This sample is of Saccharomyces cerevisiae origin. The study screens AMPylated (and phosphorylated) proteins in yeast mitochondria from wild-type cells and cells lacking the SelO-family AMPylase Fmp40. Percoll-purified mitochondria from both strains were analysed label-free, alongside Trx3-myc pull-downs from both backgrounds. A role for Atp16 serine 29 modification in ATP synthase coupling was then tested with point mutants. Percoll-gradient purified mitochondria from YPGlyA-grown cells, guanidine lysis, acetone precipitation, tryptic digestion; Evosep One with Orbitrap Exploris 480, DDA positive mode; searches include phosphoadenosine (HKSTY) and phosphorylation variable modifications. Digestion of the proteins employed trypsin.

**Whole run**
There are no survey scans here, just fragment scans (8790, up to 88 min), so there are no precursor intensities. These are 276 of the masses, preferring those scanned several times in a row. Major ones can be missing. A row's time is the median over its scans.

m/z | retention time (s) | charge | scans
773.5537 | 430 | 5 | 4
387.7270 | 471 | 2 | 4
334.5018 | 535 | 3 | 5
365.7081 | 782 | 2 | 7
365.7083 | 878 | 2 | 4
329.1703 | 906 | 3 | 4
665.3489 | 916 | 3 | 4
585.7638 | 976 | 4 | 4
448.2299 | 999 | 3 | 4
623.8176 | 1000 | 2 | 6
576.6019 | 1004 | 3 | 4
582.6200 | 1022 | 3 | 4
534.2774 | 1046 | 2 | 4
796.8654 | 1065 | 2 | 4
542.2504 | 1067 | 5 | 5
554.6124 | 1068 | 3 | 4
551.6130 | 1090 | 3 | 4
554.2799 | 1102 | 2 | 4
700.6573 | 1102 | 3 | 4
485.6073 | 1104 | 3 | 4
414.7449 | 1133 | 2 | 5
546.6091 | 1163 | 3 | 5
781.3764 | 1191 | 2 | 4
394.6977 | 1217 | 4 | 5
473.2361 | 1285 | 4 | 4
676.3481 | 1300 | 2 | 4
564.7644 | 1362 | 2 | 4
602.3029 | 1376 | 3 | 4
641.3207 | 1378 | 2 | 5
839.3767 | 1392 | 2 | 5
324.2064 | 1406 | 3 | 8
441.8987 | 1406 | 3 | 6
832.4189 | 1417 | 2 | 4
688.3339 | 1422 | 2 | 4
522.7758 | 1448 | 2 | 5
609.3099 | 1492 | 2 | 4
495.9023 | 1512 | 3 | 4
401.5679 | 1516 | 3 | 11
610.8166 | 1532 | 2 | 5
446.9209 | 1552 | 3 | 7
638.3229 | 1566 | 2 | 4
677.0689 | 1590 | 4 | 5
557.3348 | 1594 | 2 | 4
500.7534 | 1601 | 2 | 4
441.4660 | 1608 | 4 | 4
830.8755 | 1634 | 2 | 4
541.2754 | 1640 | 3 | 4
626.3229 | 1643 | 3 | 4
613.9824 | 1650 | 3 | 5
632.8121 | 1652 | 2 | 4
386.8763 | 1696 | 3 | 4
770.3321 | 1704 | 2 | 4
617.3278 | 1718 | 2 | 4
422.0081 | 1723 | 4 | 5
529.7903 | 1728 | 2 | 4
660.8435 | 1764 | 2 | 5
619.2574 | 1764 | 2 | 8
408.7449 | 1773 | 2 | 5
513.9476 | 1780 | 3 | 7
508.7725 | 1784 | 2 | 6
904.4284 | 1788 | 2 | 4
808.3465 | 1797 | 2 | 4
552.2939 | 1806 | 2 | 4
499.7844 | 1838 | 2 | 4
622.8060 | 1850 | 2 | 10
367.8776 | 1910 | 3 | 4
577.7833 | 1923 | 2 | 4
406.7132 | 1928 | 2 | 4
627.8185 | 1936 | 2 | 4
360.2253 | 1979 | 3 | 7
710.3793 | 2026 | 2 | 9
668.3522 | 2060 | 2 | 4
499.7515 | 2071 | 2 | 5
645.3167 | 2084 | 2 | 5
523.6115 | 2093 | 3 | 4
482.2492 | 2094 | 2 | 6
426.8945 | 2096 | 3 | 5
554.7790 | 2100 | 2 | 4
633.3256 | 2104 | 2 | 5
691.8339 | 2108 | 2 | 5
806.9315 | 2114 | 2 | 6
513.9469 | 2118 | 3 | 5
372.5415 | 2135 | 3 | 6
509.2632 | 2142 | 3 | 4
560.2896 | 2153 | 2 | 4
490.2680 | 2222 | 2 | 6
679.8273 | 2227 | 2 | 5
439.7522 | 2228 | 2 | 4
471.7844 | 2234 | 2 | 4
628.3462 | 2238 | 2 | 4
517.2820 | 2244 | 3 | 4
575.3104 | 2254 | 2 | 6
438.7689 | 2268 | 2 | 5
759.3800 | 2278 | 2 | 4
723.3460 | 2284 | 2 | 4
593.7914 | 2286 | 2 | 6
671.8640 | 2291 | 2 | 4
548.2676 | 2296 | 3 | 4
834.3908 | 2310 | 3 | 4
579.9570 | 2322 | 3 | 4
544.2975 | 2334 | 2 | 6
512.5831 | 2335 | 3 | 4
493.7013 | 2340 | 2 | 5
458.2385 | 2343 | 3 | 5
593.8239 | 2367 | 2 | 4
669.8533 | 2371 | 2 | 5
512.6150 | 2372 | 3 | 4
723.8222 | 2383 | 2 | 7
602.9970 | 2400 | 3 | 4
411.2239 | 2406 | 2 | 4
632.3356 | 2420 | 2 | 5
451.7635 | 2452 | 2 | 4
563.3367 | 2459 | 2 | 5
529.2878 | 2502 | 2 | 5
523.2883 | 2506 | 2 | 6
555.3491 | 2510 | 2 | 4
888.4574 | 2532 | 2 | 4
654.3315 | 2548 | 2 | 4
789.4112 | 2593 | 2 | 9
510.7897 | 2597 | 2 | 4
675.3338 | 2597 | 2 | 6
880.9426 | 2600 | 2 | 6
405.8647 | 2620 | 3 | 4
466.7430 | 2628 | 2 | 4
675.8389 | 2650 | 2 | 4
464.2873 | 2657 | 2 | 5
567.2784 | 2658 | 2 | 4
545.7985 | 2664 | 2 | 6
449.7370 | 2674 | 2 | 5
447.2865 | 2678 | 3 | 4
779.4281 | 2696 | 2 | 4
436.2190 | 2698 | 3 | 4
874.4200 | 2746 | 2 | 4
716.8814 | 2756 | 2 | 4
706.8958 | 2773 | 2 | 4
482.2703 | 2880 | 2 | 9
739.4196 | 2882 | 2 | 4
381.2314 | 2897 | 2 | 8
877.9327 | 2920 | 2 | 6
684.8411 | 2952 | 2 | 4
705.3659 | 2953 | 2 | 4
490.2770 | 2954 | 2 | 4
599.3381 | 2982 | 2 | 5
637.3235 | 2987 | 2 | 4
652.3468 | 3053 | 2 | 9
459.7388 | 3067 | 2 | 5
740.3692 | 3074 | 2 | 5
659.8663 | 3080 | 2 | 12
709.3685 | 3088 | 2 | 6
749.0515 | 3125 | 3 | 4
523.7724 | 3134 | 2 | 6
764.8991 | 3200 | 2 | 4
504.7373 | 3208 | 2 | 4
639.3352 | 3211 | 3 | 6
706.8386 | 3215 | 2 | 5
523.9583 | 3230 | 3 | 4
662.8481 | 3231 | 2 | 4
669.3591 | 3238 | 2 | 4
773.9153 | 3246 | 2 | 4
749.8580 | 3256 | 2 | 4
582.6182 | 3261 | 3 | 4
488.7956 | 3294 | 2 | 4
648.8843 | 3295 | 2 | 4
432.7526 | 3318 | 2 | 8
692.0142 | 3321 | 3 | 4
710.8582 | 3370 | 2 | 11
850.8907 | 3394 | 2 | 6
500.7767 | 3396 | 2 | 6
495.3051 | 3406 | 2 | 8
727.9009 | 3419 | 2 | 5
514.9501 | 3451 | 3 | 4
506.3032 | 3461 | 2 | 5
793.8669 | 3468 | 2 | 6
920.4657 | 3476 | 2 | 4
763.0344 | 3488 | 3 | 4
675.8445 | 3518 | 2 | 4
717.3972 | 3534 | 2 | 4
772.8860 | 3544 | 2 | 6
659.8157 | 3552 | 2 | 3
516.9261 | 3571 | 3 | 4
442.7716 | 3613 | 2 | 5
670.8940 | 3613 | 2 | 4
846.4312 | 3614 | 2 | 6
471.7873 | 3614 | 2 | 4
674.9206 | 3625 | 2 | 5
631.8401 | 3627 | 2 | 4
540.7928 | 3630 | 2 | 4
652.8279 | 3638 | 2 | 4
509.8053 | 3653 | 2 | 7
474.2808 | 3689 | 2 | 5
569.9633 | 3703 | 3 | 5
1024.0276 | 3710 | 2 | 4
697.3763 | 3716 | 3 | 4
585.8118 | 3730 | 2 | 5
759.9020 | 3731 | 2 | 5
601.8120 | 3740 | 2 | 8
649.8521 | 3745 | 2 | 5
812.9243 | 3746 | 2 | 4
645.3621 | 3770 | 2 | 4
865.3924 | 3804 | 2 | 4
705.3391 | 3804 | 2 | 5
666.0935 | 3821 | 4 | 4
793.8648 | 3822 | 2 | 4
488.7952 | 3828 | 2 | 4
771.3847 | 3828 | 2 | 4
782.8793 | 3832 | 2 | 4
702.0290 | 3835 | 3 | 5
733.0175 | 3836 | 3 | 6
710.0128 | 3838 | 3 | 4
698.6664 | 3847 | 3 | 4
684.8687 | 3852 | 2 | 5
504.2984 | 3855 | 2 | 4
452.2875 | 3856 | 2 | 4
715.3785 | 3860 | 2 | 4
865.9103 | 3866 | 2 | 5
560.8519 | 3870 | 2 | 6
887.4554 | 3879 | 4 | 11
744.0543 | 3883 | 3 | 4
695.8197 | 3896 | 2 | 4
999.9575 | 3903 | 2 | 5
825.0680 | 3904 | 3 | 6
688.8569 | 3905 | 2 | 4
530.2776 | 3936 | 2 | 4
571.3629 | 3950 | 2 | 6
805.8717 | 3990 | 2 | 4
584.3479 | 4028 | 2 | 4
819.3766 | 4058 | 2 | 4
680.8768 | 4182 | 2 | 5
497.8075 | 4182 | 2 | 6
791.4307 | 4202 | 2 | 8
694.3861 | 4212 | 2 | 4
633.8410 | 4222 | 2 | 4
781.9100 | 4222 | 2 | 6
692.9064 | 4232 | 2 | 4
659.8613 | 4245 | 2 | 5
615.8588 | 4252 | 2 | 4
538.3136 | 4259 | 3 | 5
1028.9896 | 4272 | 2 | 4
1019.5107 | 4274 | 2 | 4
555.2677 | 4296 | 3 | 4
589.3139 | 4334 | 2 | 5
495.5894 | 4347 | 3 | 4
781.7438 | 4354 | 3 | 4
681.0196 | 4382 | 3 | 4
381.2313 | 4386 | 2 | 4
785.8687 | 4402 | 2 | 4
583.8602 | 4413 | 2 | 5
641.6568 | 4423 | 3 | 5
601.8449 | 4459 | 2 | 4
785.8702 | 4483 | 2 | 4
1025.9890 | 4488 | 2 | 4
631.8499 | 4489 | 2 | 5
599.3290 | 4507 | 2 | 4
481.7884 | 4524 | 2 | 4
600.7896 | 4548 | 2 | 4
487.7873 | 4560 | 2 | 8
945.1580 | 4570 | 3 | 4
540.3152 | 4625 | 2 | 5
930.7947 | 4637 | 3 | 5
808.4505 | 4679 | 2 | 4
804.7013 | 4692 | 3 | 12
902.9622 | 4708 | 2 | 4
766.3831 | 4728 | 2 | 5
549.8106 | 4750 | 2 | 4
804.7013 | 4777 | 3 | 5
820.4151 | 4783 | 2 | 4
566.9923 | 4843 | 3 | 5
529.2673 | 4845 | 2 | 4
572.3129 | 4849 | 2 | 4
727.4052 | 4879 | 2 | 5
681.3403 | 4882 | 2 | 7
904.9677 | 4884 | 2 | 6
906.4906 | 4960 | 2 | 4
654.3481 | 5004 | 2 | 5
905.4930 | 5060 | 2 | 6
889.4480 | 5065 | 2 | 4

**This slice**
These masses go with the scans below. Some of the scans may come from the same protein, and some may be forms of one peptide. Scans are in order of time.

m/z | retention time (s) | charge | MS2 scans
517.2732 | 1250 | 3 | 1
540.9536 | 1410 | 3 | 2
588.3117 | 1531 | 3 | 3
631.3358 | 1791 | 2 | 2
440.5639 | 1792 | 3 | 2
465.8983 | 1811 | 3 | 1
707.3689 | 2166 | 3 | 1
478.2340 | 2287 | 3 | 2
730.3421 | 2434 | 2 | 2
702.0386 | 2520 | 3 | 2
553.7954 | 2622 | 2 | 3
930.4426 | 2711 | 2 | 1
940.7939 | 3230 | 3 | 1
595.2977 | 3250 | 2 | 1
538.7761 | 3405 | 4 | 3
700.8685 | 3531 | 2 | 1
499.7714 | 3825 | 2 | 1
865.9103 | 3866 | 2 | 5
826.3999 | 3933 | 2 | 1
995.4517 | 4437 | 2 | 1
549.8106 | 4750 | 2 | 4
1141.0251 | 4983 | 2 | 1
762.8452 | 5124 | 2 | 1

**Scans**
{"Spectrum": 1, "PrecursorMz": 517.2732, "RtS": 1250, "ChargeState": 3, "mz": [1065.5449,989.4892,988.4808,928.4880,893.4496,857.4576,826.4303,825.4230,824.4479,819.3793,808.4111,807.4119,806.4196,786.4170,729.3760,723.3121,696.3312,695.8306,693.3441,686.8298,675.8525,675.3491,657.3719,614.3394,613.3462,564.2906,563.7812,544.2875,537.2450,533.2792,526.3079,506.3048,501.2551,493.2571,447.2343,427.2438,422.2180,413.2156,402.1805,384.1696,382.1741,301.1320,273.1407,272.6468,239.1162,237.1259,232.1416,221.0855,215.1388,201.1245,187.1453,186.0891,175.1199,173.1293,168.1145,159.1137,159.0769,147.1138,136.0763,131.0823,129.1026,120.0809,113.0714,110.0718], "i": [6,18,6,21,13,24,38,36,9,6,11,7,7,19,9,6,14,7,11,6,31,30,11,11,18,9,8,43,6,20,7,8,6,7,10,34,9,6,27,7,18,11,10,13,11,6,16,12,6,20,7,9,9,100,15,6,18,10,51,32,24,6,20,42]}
Leading candidate: SIGQVHAAELPSGQR
Reliability: 0.99
Protein: Atypical kinase COQ8, mitochondrial (COQ8, P27697)
Matched peaks: 175.12 [y1], 447.23 [y4], 544.29 [y5], 272.65 [y5++], 657.37 [y6], 786.42 [y7], 857.46 [y8], 928.49 [y9], 1065.54 [y10], 533.28 [y10++], 675.35 [y13++], 201.12 [b2], 893.45 [b9], 173.13 [a2], 422.22 [int(GQVH)], 110.07 [immonium H], 675.85 [y13++ isotope]

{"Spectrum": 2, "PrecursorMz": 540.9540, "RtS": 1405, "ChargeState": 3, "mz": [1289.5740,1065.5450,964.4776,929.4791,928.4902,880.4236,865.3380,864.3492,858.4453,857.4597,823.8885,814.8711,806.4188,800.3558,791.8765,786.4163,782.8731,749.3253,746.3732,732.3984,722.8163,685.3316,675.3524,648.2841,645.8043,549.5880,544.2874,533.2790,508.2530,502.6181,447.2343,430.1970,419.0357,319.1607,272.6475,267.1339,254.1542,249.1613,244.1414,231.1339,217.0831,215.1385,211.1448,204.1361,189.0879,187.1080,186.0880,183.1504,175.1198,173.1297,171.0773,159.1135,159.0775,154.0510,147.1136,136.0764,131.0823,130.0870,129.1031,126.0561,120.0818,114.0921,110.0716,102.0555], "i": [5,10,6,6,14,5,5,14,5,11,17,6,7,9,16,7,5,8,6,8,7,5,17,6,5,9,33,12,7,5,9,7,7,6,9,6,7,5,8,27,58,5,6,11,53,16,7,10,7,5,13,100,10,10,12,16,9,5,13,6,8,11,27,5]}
Relative to scan 1, the neutral mass is about 71.04 Da heavier. Shared peaks include that scan's y5, y5++, y7, y8, y9, y10, y10++ and y13++.
Leading candidate: ASIGQVHAAELPSGQR
Reliability: 0.99
Protein: Atypical kinase COQ8, mitochondrial (COQ8, P27697)
Matched peaks: 175.12 [y1], 447.23 [y4], 544.29 [y5], 272.65 [y5++], 786.42 [y7], 857.46 [y8], 928.49 [y9], 1065.55 [y10], 533.28 [y10++], 675.35 [y13++], 159.08 [b2], 254.15 [b3-H2O], 131.08 [a2], 102.06 [immonium E], 110.07 [immonium H]

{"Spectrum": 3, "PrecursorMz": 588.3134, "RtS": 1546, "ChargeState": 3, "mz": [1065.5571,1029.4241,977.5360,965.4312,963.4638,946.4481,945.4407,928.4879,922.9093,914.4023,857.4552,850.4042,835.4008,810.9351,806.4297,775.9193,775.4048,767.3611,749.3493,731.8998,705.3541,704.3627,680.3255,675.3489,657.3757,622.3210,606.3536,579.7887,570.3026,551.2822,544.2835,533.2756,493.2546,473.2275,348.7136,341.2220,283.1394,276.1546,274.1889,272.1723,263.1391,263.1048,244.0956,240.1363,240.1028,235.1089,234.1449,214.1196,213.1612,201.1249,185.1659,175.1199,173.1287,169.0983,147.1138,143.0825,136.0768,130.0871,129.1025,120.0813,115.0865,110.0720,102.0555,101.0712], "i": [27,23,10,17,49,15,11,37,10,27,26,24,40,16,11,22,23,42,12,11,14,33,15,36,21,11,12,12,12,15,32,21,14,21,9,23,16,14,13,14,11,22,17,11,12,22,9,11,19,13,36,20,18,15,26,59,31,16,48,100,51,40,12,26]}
Against scan 2, this peptide measures about 142.08 Da heavier. The peaks in common include that scan's y1, y5, y8, y9, y10, y10++ and y13++.
Leading candidate: AAASIGQVHAAELPSGQR
Reliability: 0.99
Protein: Atypical kinase COQ8, mitochondrial (COQ8, P27697)
Matched peaks: 175.12 [y1], 544.28 [y5], 657.38 [y6], 857.46 [y8], 928.49 [y9], 1065.56 [y10], 533.28 [y10++], 675.35 [y13++], 731.90 [y14++], 775.40 [y15++], 810.94 [y16++], 143.08 [b2], 214.12 [b3], 977.54 [b11], 283.14 [b4-H2O], 115.09 [a2], 101.07 [immonium Q], 102.06 [immonium E], 110.07 [immonium H]

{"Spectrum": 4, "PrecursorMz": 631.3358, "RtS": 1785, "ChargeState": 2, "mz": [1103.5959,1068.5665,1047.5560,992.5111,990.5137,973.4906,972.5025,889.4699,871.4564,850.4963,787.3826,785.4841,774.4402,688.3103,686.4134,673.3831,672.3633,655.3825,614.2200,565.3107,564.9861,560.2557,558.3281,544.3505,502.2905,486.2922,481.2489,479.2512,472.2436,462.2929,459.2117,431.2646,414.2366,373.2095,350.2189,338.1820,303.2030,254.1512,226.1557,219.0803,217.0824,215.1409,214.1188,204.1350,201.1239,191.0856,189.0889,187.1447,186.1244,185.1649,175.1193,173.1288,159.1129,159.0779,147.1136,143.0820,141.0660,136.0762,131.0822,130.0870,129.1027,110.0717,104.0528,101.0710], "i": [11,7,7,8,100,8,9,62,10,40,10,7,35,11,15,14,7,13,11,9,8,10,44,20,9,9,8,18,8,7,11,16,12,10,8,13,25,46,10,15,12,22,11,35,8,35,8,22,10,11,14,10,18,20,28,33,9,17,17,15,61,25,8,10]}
Leading candidate: GTITDTELQVGK
Reliability: 0.99
Protein: Protein CWH43 (CWH43, P25618)
Matched peaks: 147.11 [y1], 204.14 [y2], 303.20 [y3], 431.26 [y4], 544.35 [y5], 673.38 [y6], 774.44 [y7], 889.47 [y8], 990.51 [y9], 1103.60 [y10], 159.08 [b2], 373.21 [b4], 129.10 [y1-H2O], 130.09 [y1-NH3], 186.12 [y2-H2O], 414.24 [y4-NH3], 655.38 [y6-H2O], 871.46 [y8-H2O], 972.50 [y9-H2O], 973.49 [y9-NH3], 141.07 [b2-H2O], 254.15 [b3-H2O], 131.08 [a2], 187.14 [int(TI-CO)], 189.09 [int(TD-CO)], 215.14 [int(TI)], 217.08 [int(TD)], 459.21 [int(DTEL)], 472.24 [int(TELQ)], 101.07 [immonium Q]

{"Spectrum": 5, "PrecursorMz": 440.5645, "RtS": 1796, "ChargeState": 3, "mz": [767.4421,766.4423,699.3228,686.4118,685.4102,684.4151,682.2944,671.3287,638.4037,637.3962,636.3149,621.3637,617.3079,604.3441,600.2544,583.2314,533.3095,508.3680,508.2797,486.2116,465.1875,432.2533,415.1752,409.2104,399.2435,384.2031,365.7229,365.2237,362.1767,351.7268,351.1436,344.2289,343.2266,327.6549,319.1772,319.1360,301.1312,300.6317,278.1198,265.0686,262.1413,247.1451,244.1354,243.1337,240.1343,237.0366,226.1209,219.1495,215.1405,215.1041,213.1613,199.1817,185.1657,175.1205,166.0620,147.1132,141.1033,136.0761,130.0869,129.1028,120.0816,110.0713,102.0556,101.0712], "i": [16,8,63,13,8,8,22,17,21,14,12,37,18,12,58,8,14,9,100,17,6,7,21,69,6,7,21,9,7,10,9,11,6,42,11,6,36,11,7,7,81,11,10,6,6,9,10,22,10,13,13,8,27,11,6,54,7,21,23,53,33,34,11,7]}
Leading candidate: YHNANVIVFDK
Reliability: 0.99
Protein: Dipeptidyl aminopeptidase B (DAP2, P18962)
Matched peaks: 147.11 [y1], 262.14 [y2], 409.21 [y3], 508.28 [y4], 621.36 [y5], 301.13 [b2], 415.18 [b3], 486.21 [b4], 600.25 [b5], 300.63 [b5++], 699.32 [b6], 129.10 [y1-H2O], 130.09 [y1-NH3], 583.23 [b5-NH3], 682.29 [b6-NH3], 671.33 [a6], 185.17 [int(VI-CO)], 213.16 [int(VI)], 219.15 [int(VF-CO)], 247.15 [int(VF)], 110.07 [immonium H], 120.08 [immonium F], 136.08 [immonium Y]

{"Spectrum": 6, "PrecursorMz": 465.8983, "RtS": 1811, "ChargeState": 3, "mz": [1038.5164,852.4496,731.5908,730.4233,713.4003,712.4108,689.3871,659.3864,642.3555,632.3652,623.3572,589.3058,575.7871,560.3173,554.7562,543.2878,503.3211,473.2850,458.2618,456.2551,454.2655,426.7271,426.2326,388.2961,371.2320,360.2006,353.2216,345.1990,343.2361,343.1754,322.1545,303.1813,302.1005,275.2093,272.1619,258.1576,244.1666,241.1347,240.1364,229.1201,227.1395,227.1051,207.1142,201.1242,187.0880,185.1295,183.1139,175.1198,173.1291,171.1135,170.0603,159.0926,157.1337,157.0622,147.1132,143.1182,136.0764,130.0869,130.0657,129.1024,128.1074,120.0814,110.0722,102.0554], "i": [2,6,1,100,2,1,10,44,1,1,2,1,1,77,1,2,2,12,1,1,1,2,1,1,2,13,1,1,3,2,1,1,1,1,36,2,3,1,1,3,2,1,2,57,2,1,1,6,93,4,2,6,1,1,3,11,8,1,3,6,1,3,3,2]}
Leading candidate: VEEWYGEDLKK
Reliability: 0.99
Protein: D-arabinono-1,4-lactone oxidase (ALO1, P54783)
Matched peaks: 147.11 [y1], 275.21 [y2], 388.30 [y3], 503.32 [y4], 632.37 [y5], 689.39 [y6], 345.20 [y6++], 852.45 [y7], 426.73 [y7++], 1038.52 [y8], 229.12 [b2], 129.10 [y1-H2O], 130.09 [y1-NH3], 575.79 [y9-NH3++], 201.12 [a2], 102.06 [immonium E], 136.08 [immonium Y], 159.09 [immonium W]

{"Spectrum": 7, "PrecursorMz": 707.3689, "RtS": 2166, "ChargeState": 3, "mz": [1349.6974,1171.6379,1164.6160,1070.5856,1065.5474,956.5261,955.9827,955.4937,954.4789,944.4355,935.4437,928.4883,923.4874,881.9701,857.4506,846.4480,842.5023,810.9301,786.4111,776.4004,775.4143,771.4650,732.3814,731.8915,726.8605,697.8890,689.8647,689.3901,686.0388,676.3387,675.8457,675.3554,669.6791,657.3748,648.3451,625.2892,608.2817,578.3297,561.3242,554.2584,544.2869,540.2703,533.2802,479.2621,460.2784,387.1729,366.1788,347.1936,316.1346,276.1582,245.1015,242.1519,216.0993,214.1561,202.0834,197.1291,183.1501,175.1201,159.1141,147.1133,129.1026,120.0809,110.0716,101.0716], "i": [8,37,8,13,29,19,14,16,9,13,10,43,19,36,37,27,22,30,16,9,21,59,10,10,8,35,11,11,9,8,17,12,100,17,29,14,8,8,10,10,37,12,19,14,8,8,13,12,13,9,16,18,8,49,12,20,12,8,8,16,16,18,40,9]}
Compared with scan 3, this peptide measures about 357.17 Da heavier. Recurring here: scan 3's y8, y9, y10, y10++, y13++, y14++, y15++ and y16++.
Leading candidate: IPM(ox)AAASIGQVHAAELPSGQR
Reliability: 0.99
Protein: Atypical kinase COQ8, mitochondrial (COQ8, P27697)
Matched peaks: 175.12 [y1], 544.29 [y5], 657.37 [y6], 786.41 [y7], 857.45 [y8], 928.49 [y9], 1065.55 [y10], 533.28 [y10++], 1164.62 [y11], 1349.70 [y13], 675.36 [y13++], 731.89 [y14++], 775.41 [y15++], 810.93 [y16++], 846.45 [y17++], 881.97 [y18++], 955.49 [y19++], 669.68 [y20+++], 732.38 [b15++], 923.49 [y19-CH4SO++], 183.15 [a2], 686.04 [parent-CH4SO+++], 316.13 [int(PM(ox)A)], 387.17 [int(PM(ox)AA)], 101.07 [immonium Q], 110.07 [immonium H]
Likely interfering peptide: QITNNAPLTLAEK, 2+, precursor 706.89. Ions: 147.11 [y1], 242.15 [b2], 276.16 [y2], 347.19 [y3], 460.28 [y4], 561.32 [y5], 771.47 [y7], 842.50 [y8], 1070.59 [y10], 1171.64 [y11]

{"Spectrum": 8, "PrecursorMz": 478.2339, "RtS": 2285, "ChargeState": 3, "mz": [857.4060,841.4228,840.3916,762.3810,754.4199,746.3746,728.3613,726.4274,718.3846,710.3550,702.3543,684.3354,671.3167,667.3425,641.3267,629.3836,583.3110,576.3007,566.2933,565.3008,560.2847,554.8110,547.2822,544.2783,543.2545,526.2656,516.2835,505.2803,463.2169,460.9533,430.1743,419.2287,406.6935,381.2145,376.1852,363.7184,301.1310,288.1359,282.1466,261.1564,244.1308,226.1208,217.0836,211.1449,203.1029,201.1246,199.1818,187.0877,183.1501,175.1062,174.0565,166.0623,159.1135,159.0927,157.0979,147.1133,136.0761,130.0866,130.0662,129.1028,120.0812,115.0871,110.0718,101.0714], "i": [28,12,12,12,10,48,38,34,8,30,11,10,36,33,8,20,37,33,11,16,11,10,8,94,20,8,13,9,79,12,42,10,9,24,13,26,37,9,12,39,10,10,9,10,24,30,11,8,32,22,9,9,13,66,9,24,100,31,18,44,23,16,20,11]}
Leading candidate: YHELQWISDNK
Reliability: 0.99
Protein: Dipeptidyl aminopeptidase B (DAP2, P18962)
Matched peaks: 147.11 [y1], 261.16 [y2], 376.19 [y3], 463.22 [y4], 576.30 [y5], 762.38 [y6], 301.13 [b2], 430.17 [b3], 543.25 [b4], 671.32 [b5], 129.10 [y1-H2O], 130.09 [y1-NH3], 244.13 [y2-NH3], 101.07 [immonium Q], 110.07 [immonium H], 136.08 [immonium Y], 159.09 [immonium W]

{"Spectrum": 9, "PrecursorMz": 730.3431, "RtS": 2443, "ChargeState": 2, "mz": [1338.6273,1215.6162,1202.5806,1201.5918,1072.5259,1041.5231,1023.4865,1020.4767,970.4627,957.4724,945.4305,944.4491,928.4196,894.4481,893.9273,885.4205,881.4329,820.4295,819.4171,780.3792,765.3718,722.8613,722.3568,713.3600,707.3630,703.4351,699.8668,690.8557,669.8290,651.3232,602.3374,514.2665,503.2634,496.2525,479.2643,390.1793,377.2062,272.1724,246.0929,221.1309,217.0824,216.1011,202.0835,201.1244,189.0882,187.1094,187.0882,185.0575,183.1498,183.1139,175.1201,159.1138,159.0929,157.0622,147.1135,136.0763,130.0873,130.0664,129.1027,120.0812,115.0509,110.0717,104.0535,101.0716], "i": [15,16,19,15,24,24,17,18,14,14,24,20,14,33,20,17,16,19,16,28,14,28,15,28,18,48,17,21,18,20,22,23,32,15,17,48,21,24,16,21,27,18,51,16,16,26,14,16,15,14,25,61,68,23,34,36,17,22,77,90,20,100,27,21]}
Leading candidate: MNSSFLSSSSIGDK
Reliability: 0.60
Protein: Uncharacterized transporter YBR287W (YBR287W, P38355), if the peptide is right
Matched peaks: 147.11 [y1], 780.38 [y8], 246.09 [b2], 129.10 [y1-H2O], 130.09 [y1-NH3], 1023.49 [y10-NH3], 104.05 [immonium M], 120.08 [immonium F]

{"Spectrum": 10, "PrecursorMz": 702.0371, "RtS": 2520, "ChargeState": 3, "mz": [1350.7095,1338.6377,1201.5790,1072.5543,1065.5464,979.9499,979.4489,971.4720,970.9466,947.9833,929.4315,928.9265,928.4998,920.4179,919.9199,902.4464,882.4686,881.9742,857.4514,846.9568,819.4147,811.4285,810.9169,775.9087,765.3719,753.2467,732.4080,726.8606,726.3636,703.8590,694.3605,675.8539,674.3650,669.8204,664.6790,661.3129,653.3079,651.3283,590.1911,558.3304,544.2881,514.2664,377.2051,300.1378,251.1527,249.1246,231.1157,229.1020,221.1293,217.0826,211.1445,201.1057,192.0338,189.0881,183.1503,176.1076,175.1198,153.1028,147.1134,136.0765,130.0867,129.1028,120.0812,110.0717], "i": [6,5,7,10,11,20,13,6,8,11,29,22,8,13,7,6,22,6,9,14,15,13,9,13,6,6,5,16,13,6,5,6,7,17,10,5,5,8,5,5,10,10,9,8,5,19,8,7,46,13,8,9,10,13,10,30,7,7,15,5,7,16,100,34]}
Compared with scan 7, the neutral mass is about 16.00 Da lighter. Recurring here: scan 7's y1, y5, y8, y9, y10, y16++ and y18++.
Leading candidate: IPMAAASIGQVHAAELPSGQR
Reliability: 0.90
Protein: Atypical kinase COQ8, mitochondrial (COQ8, P27697)
Matched peaks: 175.12 [y1], 544.29 [y5], 857.45 [y8], 928.50 [y9], 1065.55 [y10], 810.92 [y16++], 881.97 [y18++], 211.14 [b2], 651.33 [b14-NH3++], 183.15 [a2], 110.07 [immonium H]

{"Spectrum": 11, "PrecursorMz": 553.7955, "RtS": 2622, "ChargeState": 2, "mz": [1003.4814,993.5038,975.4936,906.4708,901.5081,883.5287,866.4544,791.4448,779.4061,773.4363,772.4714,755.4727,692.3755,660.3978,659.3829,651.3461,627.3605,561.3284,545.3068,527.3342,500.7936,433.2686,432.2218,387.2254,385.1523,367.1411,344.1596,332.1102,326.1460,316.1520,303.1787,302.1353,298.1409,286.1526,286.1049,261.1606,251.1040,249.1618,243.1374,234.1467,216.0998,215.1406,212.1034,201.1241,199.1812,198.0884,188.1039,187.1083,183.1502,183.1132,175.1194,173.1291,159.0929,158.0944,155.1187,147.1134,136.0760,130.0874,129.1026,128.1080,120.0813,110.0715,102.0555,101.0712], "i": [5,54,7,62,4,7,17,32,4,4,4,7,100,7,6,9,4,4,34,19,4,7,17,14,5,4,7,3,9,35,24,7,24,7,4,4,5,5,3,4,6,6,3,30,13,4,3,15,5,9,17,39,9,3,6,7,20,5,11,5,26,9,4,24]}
Leading candidate: LSDVFLEQR
Reliability: 0.99
Protein: Lysine--tRNA ligase, mitochondrial (MSK1, P32048)
Matched peaks: 175.12 [y1], 303.18 [y2], 432.22 [y3], 545.31 [y4], 692.38 [y5], 791.44 [y6], 906.47 [y7], 993.50 [y8], 201.12 [b2], 316.15 [b3], 158.09 [y1-NH3], 286.15 [y2-NH3], 773.44 [y6-H2O], 975.49 [y8-H2O], 183.11 [b2-H2O], 298.14 [b3-H2O], 173.13 [a2], 261.16 [int(FL)], 302.14 [int(SDV)], 101.07 [immonium Q], 102.06 [immonium E], 120.08 [immonium F]

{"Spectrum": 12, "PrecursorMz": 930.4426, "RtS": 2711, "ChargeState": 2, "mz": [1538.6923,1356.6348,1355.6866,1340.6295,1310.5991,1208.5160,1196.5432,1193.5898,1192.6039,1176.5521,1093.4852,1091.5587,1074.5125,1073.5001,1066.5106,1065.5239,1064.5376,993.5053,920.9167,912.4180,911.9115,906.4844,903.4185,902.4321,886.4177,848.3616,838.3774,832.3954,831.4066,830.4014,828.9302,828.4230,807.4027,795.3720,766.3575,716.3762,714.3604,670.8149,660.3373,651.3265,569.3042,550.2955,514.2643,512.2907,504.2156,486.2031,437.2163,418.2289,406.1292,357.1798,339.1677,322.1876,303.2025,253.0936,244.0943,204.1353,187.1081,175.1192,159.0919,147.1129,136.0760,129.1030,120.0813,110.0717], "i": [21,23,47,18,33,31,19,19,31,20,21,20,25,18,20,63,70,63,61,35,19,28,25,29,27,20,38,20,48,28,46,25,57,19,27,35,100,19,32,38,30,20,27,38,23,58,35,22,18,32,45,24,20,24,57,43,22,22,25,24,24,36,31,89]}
Leading candidate: LAHDLNMYADFGPGPNK
Reliability: 0.99
Protein: Protein CWH43 (CWH43, P25618)
Matched peaks: 147.11 [y1], 512.29 [y5], 569.30 [y6], 716.38 [y7], 831.41 [y8], 902.43 [y9], 1196.54 [y11], 1310.60 [y12], 1538.69 [y14], 838.38 [y15++], 322.19 [b3], 437.22 [b4], 550.30 [b5], 795.37 [b7], 129.10 [y1-H2O], 110.07 [immonium H], 120.08 [immonium F], 136.08 [immonium Y]
Likely interfering peptide: ENLM(ox)YQASVFNQDVGK, 2+, precursor 929.94. Ions: 204.14 [y2], 244.09 [b2], 303.20 [y3], 357.18 [b3], 418.23 [y4], 504.22 [b4], 807.40 [y7], 993.51 [y9], 1064.54 [y10], 1192.60 [y11]

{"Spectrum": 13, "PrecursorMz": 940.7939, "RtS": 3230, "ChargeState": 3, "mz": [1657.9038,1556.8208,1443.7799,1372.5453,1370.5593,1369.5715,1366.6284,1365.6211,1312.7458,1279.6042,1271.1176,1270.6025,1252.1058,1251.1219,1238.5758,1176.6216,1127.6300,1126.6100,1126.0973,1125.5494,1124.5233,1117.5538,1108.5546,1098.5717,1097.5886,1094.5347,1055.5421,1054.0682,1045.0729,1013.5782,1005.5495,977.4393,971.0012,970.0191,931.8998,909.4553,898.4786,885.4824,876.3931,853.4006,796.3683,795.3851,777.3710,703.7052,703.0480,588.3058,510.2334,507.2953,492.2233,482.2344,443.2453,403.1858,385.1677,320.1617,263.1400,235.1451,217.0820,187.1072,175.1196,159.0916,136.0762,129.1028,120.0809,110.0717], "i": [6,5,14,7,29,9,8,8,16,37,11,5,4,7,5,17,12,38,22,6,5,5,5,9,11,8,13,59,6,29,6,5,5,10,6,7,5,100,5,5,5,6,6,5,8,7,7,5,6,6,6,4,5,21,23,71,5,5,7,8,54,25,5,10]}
Leading candidate: YVGC(mmts)TGSPAGSHTIMWLKPTVNEVAR
Reliability: 0.99
Protein: Cytochrome c oxidase subunit 4, mitochondrial (COX4, P04037)
Matched peaks: 175.12 [y1], 588.31 [y5], 885.48 [y8], 443.25 [y8++], 1013.58 [y9], 507.30 [y9++], 1312.75 [y11], 1443.78 [y12], 1657.90 [y14], 970.02 [y17++], 1005.55 [y18++], 1054.07 [y19++], 1097.59 [y20++], 1126.10 [y21++], 1176.62 [y22++], 1251.12 [y23++], 1279.60 [y24++], 263.14 [b2], 320.16 [b3], 1238.58 [b23++], 1045.07 [y19-H2O++], 1117.55 [y21-NH3++], 1270.60 [y24-H2O++], 1271.12 [y24-NH3++], 235.15 [a2], 110.07 [immonium H], 136.08 [immonium Y], 159.09 [immonium W]

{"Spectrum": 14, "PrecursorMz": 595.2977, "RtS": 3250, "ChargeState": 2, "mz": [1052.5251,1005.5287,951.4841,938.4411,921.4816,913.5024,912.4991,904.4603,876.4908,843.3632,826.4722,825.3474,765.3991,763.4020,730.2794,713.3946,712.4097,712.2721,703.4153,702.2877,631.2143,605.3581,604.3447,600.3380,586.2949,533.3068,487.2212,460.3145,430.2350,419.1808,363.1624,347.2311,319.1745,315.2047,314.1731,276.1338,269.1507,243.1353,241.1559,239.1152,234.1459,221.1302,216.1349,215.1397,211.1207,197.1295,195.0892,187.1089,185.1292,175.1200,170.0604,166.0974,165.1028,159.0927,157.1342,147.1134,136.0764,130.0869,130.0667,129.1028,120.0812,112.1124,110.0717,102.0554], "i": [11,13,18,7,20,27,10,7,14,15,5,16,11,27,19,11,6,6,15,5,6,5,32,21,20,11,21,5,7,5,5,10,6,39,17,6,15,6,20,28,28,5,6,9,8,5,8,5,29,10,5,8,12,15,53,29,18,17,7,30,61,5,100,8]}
Leading candidate: HTWGC(mmts)VLLSK
Reliability: 0.99
Protein: Protein CWH43 (CWH43, P25618)
Matched peaks: 147.11 [y1], 234.15 [y2], 347.23 [y3], 460.31 [y4], 765.40 [y7], 951.48 [y8], 1052.53 [y9], 239.12 [b2], 631.21 [b5], 730.28 [b6], 843.36 [b7], 129.10 [y1-H2O], 130.09 [y1-NH3], 216.13 [y2-H2O], 712.27 [b6-H2O], 938.44 [b8-H2O], 211.12 [a2], 702.29 [a6], 586.29 [parent-H2O++], 419.18 [int(GC(mmts)VL)], 110.07 [immonium H], 159.09 [immonium W]

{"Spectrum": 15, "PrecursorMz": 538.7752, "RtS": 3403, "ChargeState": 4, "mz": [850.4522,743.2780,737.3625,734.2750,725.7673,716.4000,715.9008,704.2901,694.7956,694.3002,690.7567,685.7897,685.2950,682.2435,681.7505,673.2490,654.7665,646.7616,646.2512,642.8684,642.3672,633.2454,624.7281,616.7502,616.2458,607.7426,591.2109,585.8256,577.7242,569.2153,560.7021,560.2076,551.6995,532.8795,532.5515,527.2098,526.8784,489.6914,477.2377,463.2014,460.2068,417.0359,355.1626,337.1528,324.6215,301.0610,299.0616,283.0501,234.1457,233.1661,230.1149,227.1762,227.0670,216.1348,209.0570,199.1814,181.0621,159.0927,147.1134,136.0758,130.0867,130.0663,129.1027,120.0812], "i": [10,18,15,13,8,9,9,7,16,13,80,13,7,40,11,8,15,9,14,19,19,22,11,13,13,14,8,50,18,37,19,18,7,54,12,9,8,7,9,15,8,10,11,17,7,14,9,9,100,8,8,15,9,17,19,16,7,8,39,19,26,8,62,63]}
Leading candidate: QDSYDLFLGGFRPHTASIK
Reliability: 0.60
Protein: Phosphatidylinositol-3-phosphatase SAC1 (SAC1, P32368), if the peptide is right
Matched peaks: 147.11 [y1], 585.83 [y11++], 642.37 [y12++], 715.90 [y13++], 129.10 [y1-H2O], 130.09 [y1-NH3], 227.07 [b2-NH3], 591.21 [b5-H2O], 704.29 [b6-H2O], 120.08 [immonium F], 136.08 [immonium Y], 642.87 [y12++ isotope], 716.40 [y13++ isotope]

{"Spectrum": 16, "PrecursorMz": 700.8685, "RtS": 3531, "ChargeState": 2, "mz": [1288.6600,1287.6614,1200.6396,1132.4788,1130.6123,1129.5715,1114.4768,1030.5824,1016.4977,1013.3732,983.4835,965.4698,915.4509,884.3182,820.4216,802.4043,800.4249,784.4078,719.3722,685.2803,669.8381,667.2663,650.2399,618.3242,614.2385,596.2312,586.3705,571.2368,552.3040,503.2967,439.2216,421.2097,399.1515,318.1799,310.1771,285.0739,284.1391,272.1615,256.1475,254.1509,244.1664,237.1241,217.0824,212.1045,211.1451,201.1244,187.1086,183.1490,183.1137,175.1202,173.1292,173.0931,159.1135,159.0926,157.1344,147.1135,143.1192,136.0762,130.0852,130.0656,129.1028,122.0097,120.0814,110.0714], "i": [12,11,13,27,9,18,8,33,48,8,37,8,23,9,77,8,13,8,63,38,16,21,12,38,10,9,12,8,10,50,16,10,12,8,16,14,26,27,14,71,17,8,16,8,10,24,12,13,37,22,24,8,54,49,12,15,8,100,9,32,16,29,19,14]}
Leading candidate: LSALTDTFIEYK
Reliability: 0.99
Protein: Peptide chain release factor 1, mitochondrial (MRF1, P30775)
Matched peaks: 147.11 [y1], 310.18 [y2], 439.22 [y3], 552.30 [y4], 800.42 [y6], 915.45 [y7], 1016.50 [y8], 1287.66 [y11], 201.12 [b2], 272.16 [b3], 129.10 [y1-H2O], 130.09 [y1-NH3], 421.21 [y3-H2O], 183.11 [b2-H2O], 254.15 [b3-H2O], 173.13 [a2], 244.17 [a3], 120.08 [immonium F], 136.08 [immonium Y], 1288.66 [y11 isotope]

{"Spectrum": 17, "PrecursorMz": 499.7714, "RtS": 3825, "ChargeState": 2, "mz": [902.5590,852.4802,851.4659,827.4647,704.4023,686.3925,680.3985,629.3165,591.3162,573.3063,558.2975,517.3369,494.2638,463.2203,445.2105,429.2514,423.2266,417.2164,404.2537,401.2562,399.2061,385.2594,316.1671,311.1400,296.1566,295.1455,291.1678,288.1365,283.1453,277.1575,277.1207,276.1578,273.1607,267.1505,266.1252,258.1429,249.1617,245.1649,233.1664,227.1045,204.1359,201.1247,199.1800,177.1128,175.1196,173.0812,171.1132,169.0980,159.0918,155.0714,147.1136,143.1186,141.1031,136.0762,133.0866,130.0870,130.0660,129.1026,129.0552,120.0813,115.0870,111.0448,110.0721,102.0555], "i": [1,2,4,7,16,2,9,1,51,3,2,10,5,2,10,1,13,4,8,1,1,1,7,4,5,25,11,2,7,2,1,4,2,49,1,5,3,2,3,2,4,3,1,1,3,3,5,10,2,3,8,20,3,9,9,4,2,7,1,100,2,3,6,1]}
Leading candidate: FFIPAFEK
Reliability: 0.99
Protein: Oxysterol-binding protein homolog 6 (OSH6, Q02201)
Matched peaks: 147.11 [y1], 276.16 [y2], 423.23 [y3], 494.26 [y4], 591.32 [y5], 704.40 [y6], 851.47 [y7], 295.15 [b2], 129.10 [y1-H2O], 130.09 [y1-NH3], 258.14 [y2-H2O], 573.31 [y5-H2O], 686.39 [y6-H2O], 267.15 [a2], 141.10 [int(PA-CO)], 169.10 [int(PA)], 277.12 [int(FE)], 316.17 [int(PAF)], 429.25 [int(FIPA)], 445.21 [int(PAFE)], 102.06 [immonium E], 120.08 [immonium F]
Likely interfering peptide: GLFYIISGK, 2+, precursor 499.29. Ions: 171.11 [b2], 204.14 [y2], 291.17 [y3], 404.25 [y4], 517.34 [y5], 680.40 [y6], 827.46 [y7]

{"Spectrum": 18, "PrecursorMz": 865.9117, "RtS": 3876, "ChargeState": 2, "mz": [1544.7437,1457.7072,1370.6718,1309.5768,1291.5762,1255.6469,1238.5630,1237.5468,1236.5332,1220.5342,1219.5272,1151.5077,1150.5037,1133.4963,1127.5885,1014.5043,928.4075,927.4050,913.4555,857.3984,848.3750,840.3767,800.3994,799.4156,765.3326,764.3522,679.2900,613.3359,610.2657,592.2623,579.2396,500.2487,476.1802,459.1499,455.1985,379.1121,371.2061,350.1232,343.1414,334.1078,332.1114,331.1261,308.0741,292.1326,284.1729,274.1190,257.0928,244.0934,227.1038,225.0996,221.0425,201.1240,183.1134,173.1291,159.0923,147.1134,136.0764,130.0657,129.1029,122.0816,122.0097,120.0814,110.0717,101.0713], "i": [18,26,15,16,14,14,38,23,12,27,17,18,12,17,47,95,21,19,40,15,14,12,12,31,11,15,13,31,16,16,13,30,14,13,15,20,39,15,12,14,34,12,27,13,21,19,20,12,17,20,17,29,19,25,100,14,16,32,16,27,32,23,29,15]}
Leading candidate: WSSDQLTNWLESHK
Reliability: 0.99
Protein: Meiotic sister chromatid recombination protein 1 (MSC1, Q03104)
Matched peaks: 147.11 [y1], 284.17 [y2], 371.21 [y3], 500.25 [y4], 613.34 [y5], 799.42 [y6], 913.46 [y7], 1014.50 [y8], 1127.59 [y9], 1255.65 [y10], 1370.67 [y11], 1457.71 [y12], 1544.74 [y13], 274.12 [b2], 476.18 [b4], 129.10 [y1-H2O], 343.14 [b3-H2O], 857.40 [parent-NH3++], 225.10 [int(SH)], 244.09 [int(DQ)], 331.13 [int(SDQ)], 101.07 [immonium Q], 110.07 [immonium H], 159.09 [immonium W]

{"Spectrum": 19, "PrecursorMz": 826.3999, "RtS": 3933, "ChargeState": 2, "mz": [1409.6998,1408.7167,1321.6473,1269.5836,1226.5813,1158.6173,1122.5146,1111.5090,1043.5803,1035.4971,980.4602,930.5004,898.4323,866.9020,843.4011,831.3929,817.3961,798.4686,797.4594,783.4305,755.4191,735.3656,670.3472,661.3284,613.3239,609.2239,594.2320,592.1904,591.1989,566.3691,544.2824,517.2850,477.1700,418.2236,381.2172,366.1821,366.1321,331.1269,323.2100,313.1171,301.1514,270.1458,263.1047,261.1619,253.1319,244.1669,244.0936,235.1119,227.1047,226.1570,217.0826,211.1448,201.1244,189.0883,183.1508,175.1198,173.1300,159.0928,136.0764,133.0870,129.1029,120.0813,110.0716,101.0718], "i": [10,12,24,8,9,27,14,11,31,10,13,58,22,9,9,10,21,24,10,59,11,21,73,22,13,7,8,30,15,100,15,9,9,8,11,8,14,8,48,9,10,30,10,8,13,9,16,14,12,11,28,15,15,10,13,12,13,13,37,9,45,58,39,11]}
Leading candidate: QDSYDLFLGGFRPH
Reliability: 0.99
Protein: Phosphatidylinositol-3-phosphatase SAC1 (SAC1, P32368)
Matched peaks: 253.13 [y2], 613.32 [y5], 670.35 [y6], 783.43 [y7], 930.50 [y8], 1043.58 [y9], 1158.62 [y10], 661.33 [y11++], 1408.72 [y12], 244.09 [b2], 331.13 [b3], 609.22 [b5], 313.12 [b3-H2O], 477.17 [b4-NH3], 591.20 [b5-H2O], 592.19 [b5-NH3], 101.07 [a1], 817.40 [parent-H2O++], 261.16 [int(LF)], 366.13 [int(DSY)], 418.22 [int(GGFR)], 110.07 [immonium H], 120.08 [immonium F], 136.08 [immonium Y]

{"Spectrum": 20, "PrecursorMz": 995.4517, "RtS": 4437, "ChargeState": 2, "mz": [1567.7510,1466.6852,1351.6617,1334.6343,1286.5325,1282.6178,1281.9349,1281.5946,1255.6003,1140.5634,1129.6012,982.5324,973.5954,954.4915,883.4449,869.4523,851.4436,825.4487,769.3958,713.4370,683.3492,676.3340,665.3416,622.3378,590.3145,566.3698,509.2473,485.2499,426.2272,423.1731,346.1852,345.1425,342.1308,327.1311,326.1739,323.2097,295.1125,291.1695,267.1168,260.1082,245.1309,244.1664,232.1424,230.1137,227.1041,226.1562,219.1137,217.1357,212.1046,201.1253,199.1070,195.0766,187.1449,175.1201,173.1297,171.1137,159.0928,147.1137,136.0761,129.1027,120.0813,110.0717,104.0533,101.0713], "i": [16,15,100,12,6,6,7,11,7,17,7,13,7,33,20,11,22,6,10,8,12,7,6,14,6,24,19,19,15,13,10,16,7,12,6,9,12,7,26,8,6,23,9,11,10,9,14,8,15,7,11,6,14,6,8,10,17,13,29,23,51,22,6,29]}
Leading candidate: YMQTDPNWANFLYNGR
Reliability: 0.99
Protein: Atypical kinase COQ8, mitochondrial (COQ8, P27697)
Matched peaks: 175.12 [y1], 232.14 [y2], 346.19 [y3], 509.25 [y4], 622.34 [y5], 769.40 [y6], 883.44 [y7], 954.49 [y8], 1140.56 [y9], 1351.66 [y11], 676.33 [y11++], 1466.69 [y12], 1567.75 [y13], 295.11 [b2], 423.17 [b3], 1334.63 [y11-NH3], 267.12 [a2], 212.10 [int(PN)], 230.11 [int(QT)], 260.11 [int(MQ)], 327.13 [int(DPN)], 345.14 [int(QTD)], 101.07 [immonium Q], 104.05 [immonium M], 120.08 [immonium F], 136.08 [immonium Y], 159.09 [immonium W]

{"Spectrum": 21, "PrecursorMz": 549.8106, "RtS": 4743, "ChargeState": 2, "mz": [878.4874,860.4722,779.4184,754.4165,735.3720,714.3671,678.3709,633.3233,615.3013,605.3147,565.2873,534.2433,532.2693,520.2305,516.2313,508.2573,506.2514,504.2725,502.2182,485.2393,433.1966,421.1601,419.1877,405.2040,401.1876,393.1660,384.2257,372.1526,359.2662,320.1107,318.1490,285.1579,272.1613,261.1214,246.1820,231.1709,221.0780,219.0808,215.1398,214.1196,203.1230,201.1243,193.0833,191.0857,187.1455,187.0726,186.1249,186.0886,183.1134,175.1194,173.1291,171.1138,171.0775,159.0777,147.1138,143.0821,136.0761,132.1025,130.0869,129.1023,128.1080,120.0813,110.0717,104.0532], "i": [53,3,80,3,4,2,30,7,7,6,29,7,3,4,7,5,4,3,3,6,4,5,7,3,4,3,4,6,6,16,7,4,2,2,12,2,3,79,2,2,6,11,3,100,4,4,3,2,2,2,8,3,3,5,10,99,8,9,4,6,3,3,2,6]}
Leading candidate: DAGQIVGLNVL
Reliability: 0.70
Protein: Import motor subunit, mitochondrial (SSC1, P0CS90), if the peptide is right
Matched peaks: 132.10 [y1], 231.17 [y2], 187.07 [b2], 372.15 [b4], 485.24 [b5], 754.42 [b8], 159.08 [a2]

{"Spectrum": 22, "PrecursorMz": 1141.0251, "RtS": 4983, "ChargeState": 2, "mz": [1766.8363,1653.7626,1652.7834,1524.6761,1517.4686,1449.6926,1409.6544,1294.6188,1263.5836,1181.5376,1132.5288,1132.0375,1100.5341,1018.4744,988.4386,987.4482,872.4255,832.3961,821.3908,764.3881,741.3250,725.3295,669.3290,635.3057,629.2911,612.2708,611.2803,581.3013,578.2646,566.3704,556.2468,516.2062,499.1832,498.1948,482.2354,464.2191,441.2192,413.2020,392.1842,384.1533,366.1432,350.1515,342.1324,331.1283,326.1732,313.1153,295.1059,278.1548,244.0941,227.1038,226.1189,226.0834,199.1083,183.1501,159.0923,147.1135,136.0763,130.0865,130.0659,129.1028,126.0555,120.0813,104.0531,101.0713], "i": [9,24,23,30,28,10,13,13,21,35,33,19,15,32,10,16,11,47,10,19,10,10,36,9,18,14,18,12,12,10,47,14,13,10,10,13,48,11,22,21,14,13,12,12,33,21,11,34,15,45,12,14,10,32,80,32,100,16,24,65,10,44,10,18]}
Leading candidate: ENSANLKDDIYWYLDYMK
Reliability: 0.99
Protein: Meiotic sister chromatid recombination protein 1 (MSC1, Q03104)
Matched peaks: 147.11 [y1], 278.15 [y2], 441.22 [y3], 556.25 [y4], 669.33 [y5], 832.40 [y6], 1018.47 [y7], 1181.54 [y8], 1294.62 [y9], 1409.65 [y10], 1524.68 [y11], 1652.78 [y12], 244.09 [b2], 331.13 [b3], 516.21 [b5], 629.29 [b6], 872.43 [b8], 987.45 [b9], 1100.53 [b10], 1263.58 [b11], 1449.69 [b12], 725.33 [b12++], 129.10 [y1-H2O], 130.09 [y1-NH3], 226.08 [b2-H2O], 313.12 [b3-H2O], 384.15 [b4-H2O], 498.19 [b5-H2O], 499.18 [b5-NH3], 611.28 [b6-H2O], 612.27 [b6-NH3], 1132.04 [parent-H2O++], 1132.53 [parent-NH3++], 350.15 [int(YW)], 392.18 [int(DIY)], 578.26 [int(DIYW)], 104.05 [immonium M], 136.08 [immonium Y], 159.09 [immonium W]

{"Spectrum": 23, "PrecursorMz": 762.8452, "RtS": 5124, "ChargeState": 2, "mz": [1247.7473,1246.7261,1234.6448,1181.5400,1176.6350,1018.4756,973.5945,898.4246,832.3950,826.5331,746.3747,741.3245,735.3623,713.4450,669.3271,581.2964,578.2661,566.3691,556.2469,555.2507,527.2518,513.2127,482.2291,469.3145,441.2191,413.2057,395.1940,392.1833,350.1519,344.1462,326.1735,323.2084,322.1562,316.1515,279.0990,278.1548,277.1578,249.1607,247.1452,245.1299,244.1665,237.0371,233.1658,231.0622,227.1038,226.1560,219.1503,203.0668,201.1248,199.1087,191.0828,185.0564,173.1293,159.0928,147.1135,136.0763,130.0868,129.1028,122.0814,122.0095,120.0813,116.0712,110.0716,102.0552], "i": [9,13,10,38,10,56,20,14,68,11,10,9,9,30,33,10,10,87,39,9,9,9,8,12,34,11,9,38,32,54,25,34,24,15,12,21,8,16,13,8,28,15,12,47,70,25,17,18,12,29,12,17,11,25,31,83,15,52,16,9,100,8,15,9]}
Relative to scan 22, the neutral mass is about 756.36 Da lighter. The peaks in common include that scan's y1, y2, y3, y4, y5, y6, y7 and y8.
Leading candidate: DDIYWYLDYMK
Reliability: 0.90
Protein: Meiotic sister chromatid recombination protein 1 (MSC1, Q03104)
Matched peaks: 147.11 [y1], 278.15 [y2], 441.22 [y3], 556.25 [y4], 669.33 [y5], 832.40 [y6], 1018.48 [y7], 1181.54 [y8], 231.06 [b2], 344.15 [b3], 129.10 [y1-H2O], 130.09 [y1-NH3], 203.07 [a2], 316.15 [a3], 392.18 [int(DIY)], 513.21 [int(YWY)], 555.25 [int(YLDY)], 578.27 [int(DIYW)], 136.08 [immonium Y], 159.09 [immonium W]

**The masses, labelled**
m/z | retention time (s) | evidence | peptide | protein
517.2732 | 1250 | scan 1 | SIGQVHAAELPSGQR | COQ8
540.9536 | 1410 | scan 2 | ASIGQVHAAELPSGQR | COQ8
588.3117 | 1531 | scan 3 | AAASIGQVHAAELPSGQR | COQ8
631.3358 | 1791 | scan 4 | GTITDTELQVGK | CWH43
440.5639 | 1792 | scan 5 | YHNANVIVFDK | DAP2
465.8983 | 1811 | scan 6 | VEEWYGEDLKK | ALO1
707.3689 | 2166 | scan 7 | IPM(ox)AAASIGQVHAAELPSGQR | COQ8
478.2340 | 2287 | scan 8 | YHELQWISDNK | DAP2
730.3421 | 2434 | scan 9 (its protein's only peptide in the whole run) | MNSSFLSSSSIGDK (uncertain) | YBR287W, if the peptide is right (rests on one peptide)
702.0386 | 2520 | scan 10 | IPMAAASIGQVHAAELPSGQR | COQ8
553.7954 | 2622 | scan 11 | LSDVFLEQR | MSK1
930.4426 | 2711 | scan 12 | LAHDLNMYADFGPGPNK | CWH43
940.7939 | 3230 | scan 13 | YVGC(mmts)TGSPAGSHTIMWLKPTVNEVAR | COX4
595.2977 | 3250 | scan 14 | HTWGC(mmts)VLLSK | CWH43
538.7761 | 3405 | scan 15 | QDSYDLFLGGFRPHTASIK (uncertain) | SAC1, if the peptide is right
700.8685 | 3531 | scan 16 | LSALTDTFIEYK | MRF1
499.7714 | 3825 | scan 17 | FFIPAFEK | OSH6
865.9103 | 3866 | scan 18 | WSSDQLTNWLESHK | MSC1
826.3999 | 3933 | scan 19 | QDSYDLFLGGFRPH | SAC1
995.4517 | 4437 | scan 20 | YMQTDPNWANFLYNGR | COQ8
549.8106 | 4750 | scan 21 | DAGQIVGLNVL (uncertain) | SSC1, if the peptide is right
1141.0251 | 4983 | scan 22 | ENSANLKDDIYWYLDYMK | MSC1
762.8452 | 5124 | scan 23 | DDIYWYLDYMK | MSC1

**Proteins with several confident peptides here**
- Scans 1, 2, 3, 7, 10 and 20: 5 peptides of Atypical kinase COQ8, mitochondrial (COQ8, P27697). These scans cover residues 192-212 and 342-357 of its 501 residues.
- Scans 4, 12 and 14: 3 peptides of Protein CWH43 (CWH43, P25618). These scans cover residues 736-762 and 886-897 of its 953 residues.
- Scans 5 and 8: 2 peptides of Dipeptidyl aminopeptidase B (DAP2, P18962). These scans cover residues 86-96 and 793-803 of its 818 residues.
- Scans 18, 22 and 23: 3 peptides of Meiotic sister chromatid recombination protein 1 (MSC1, Q03104). These scans cover residues 242-255 and 275-292 of its 513 residues.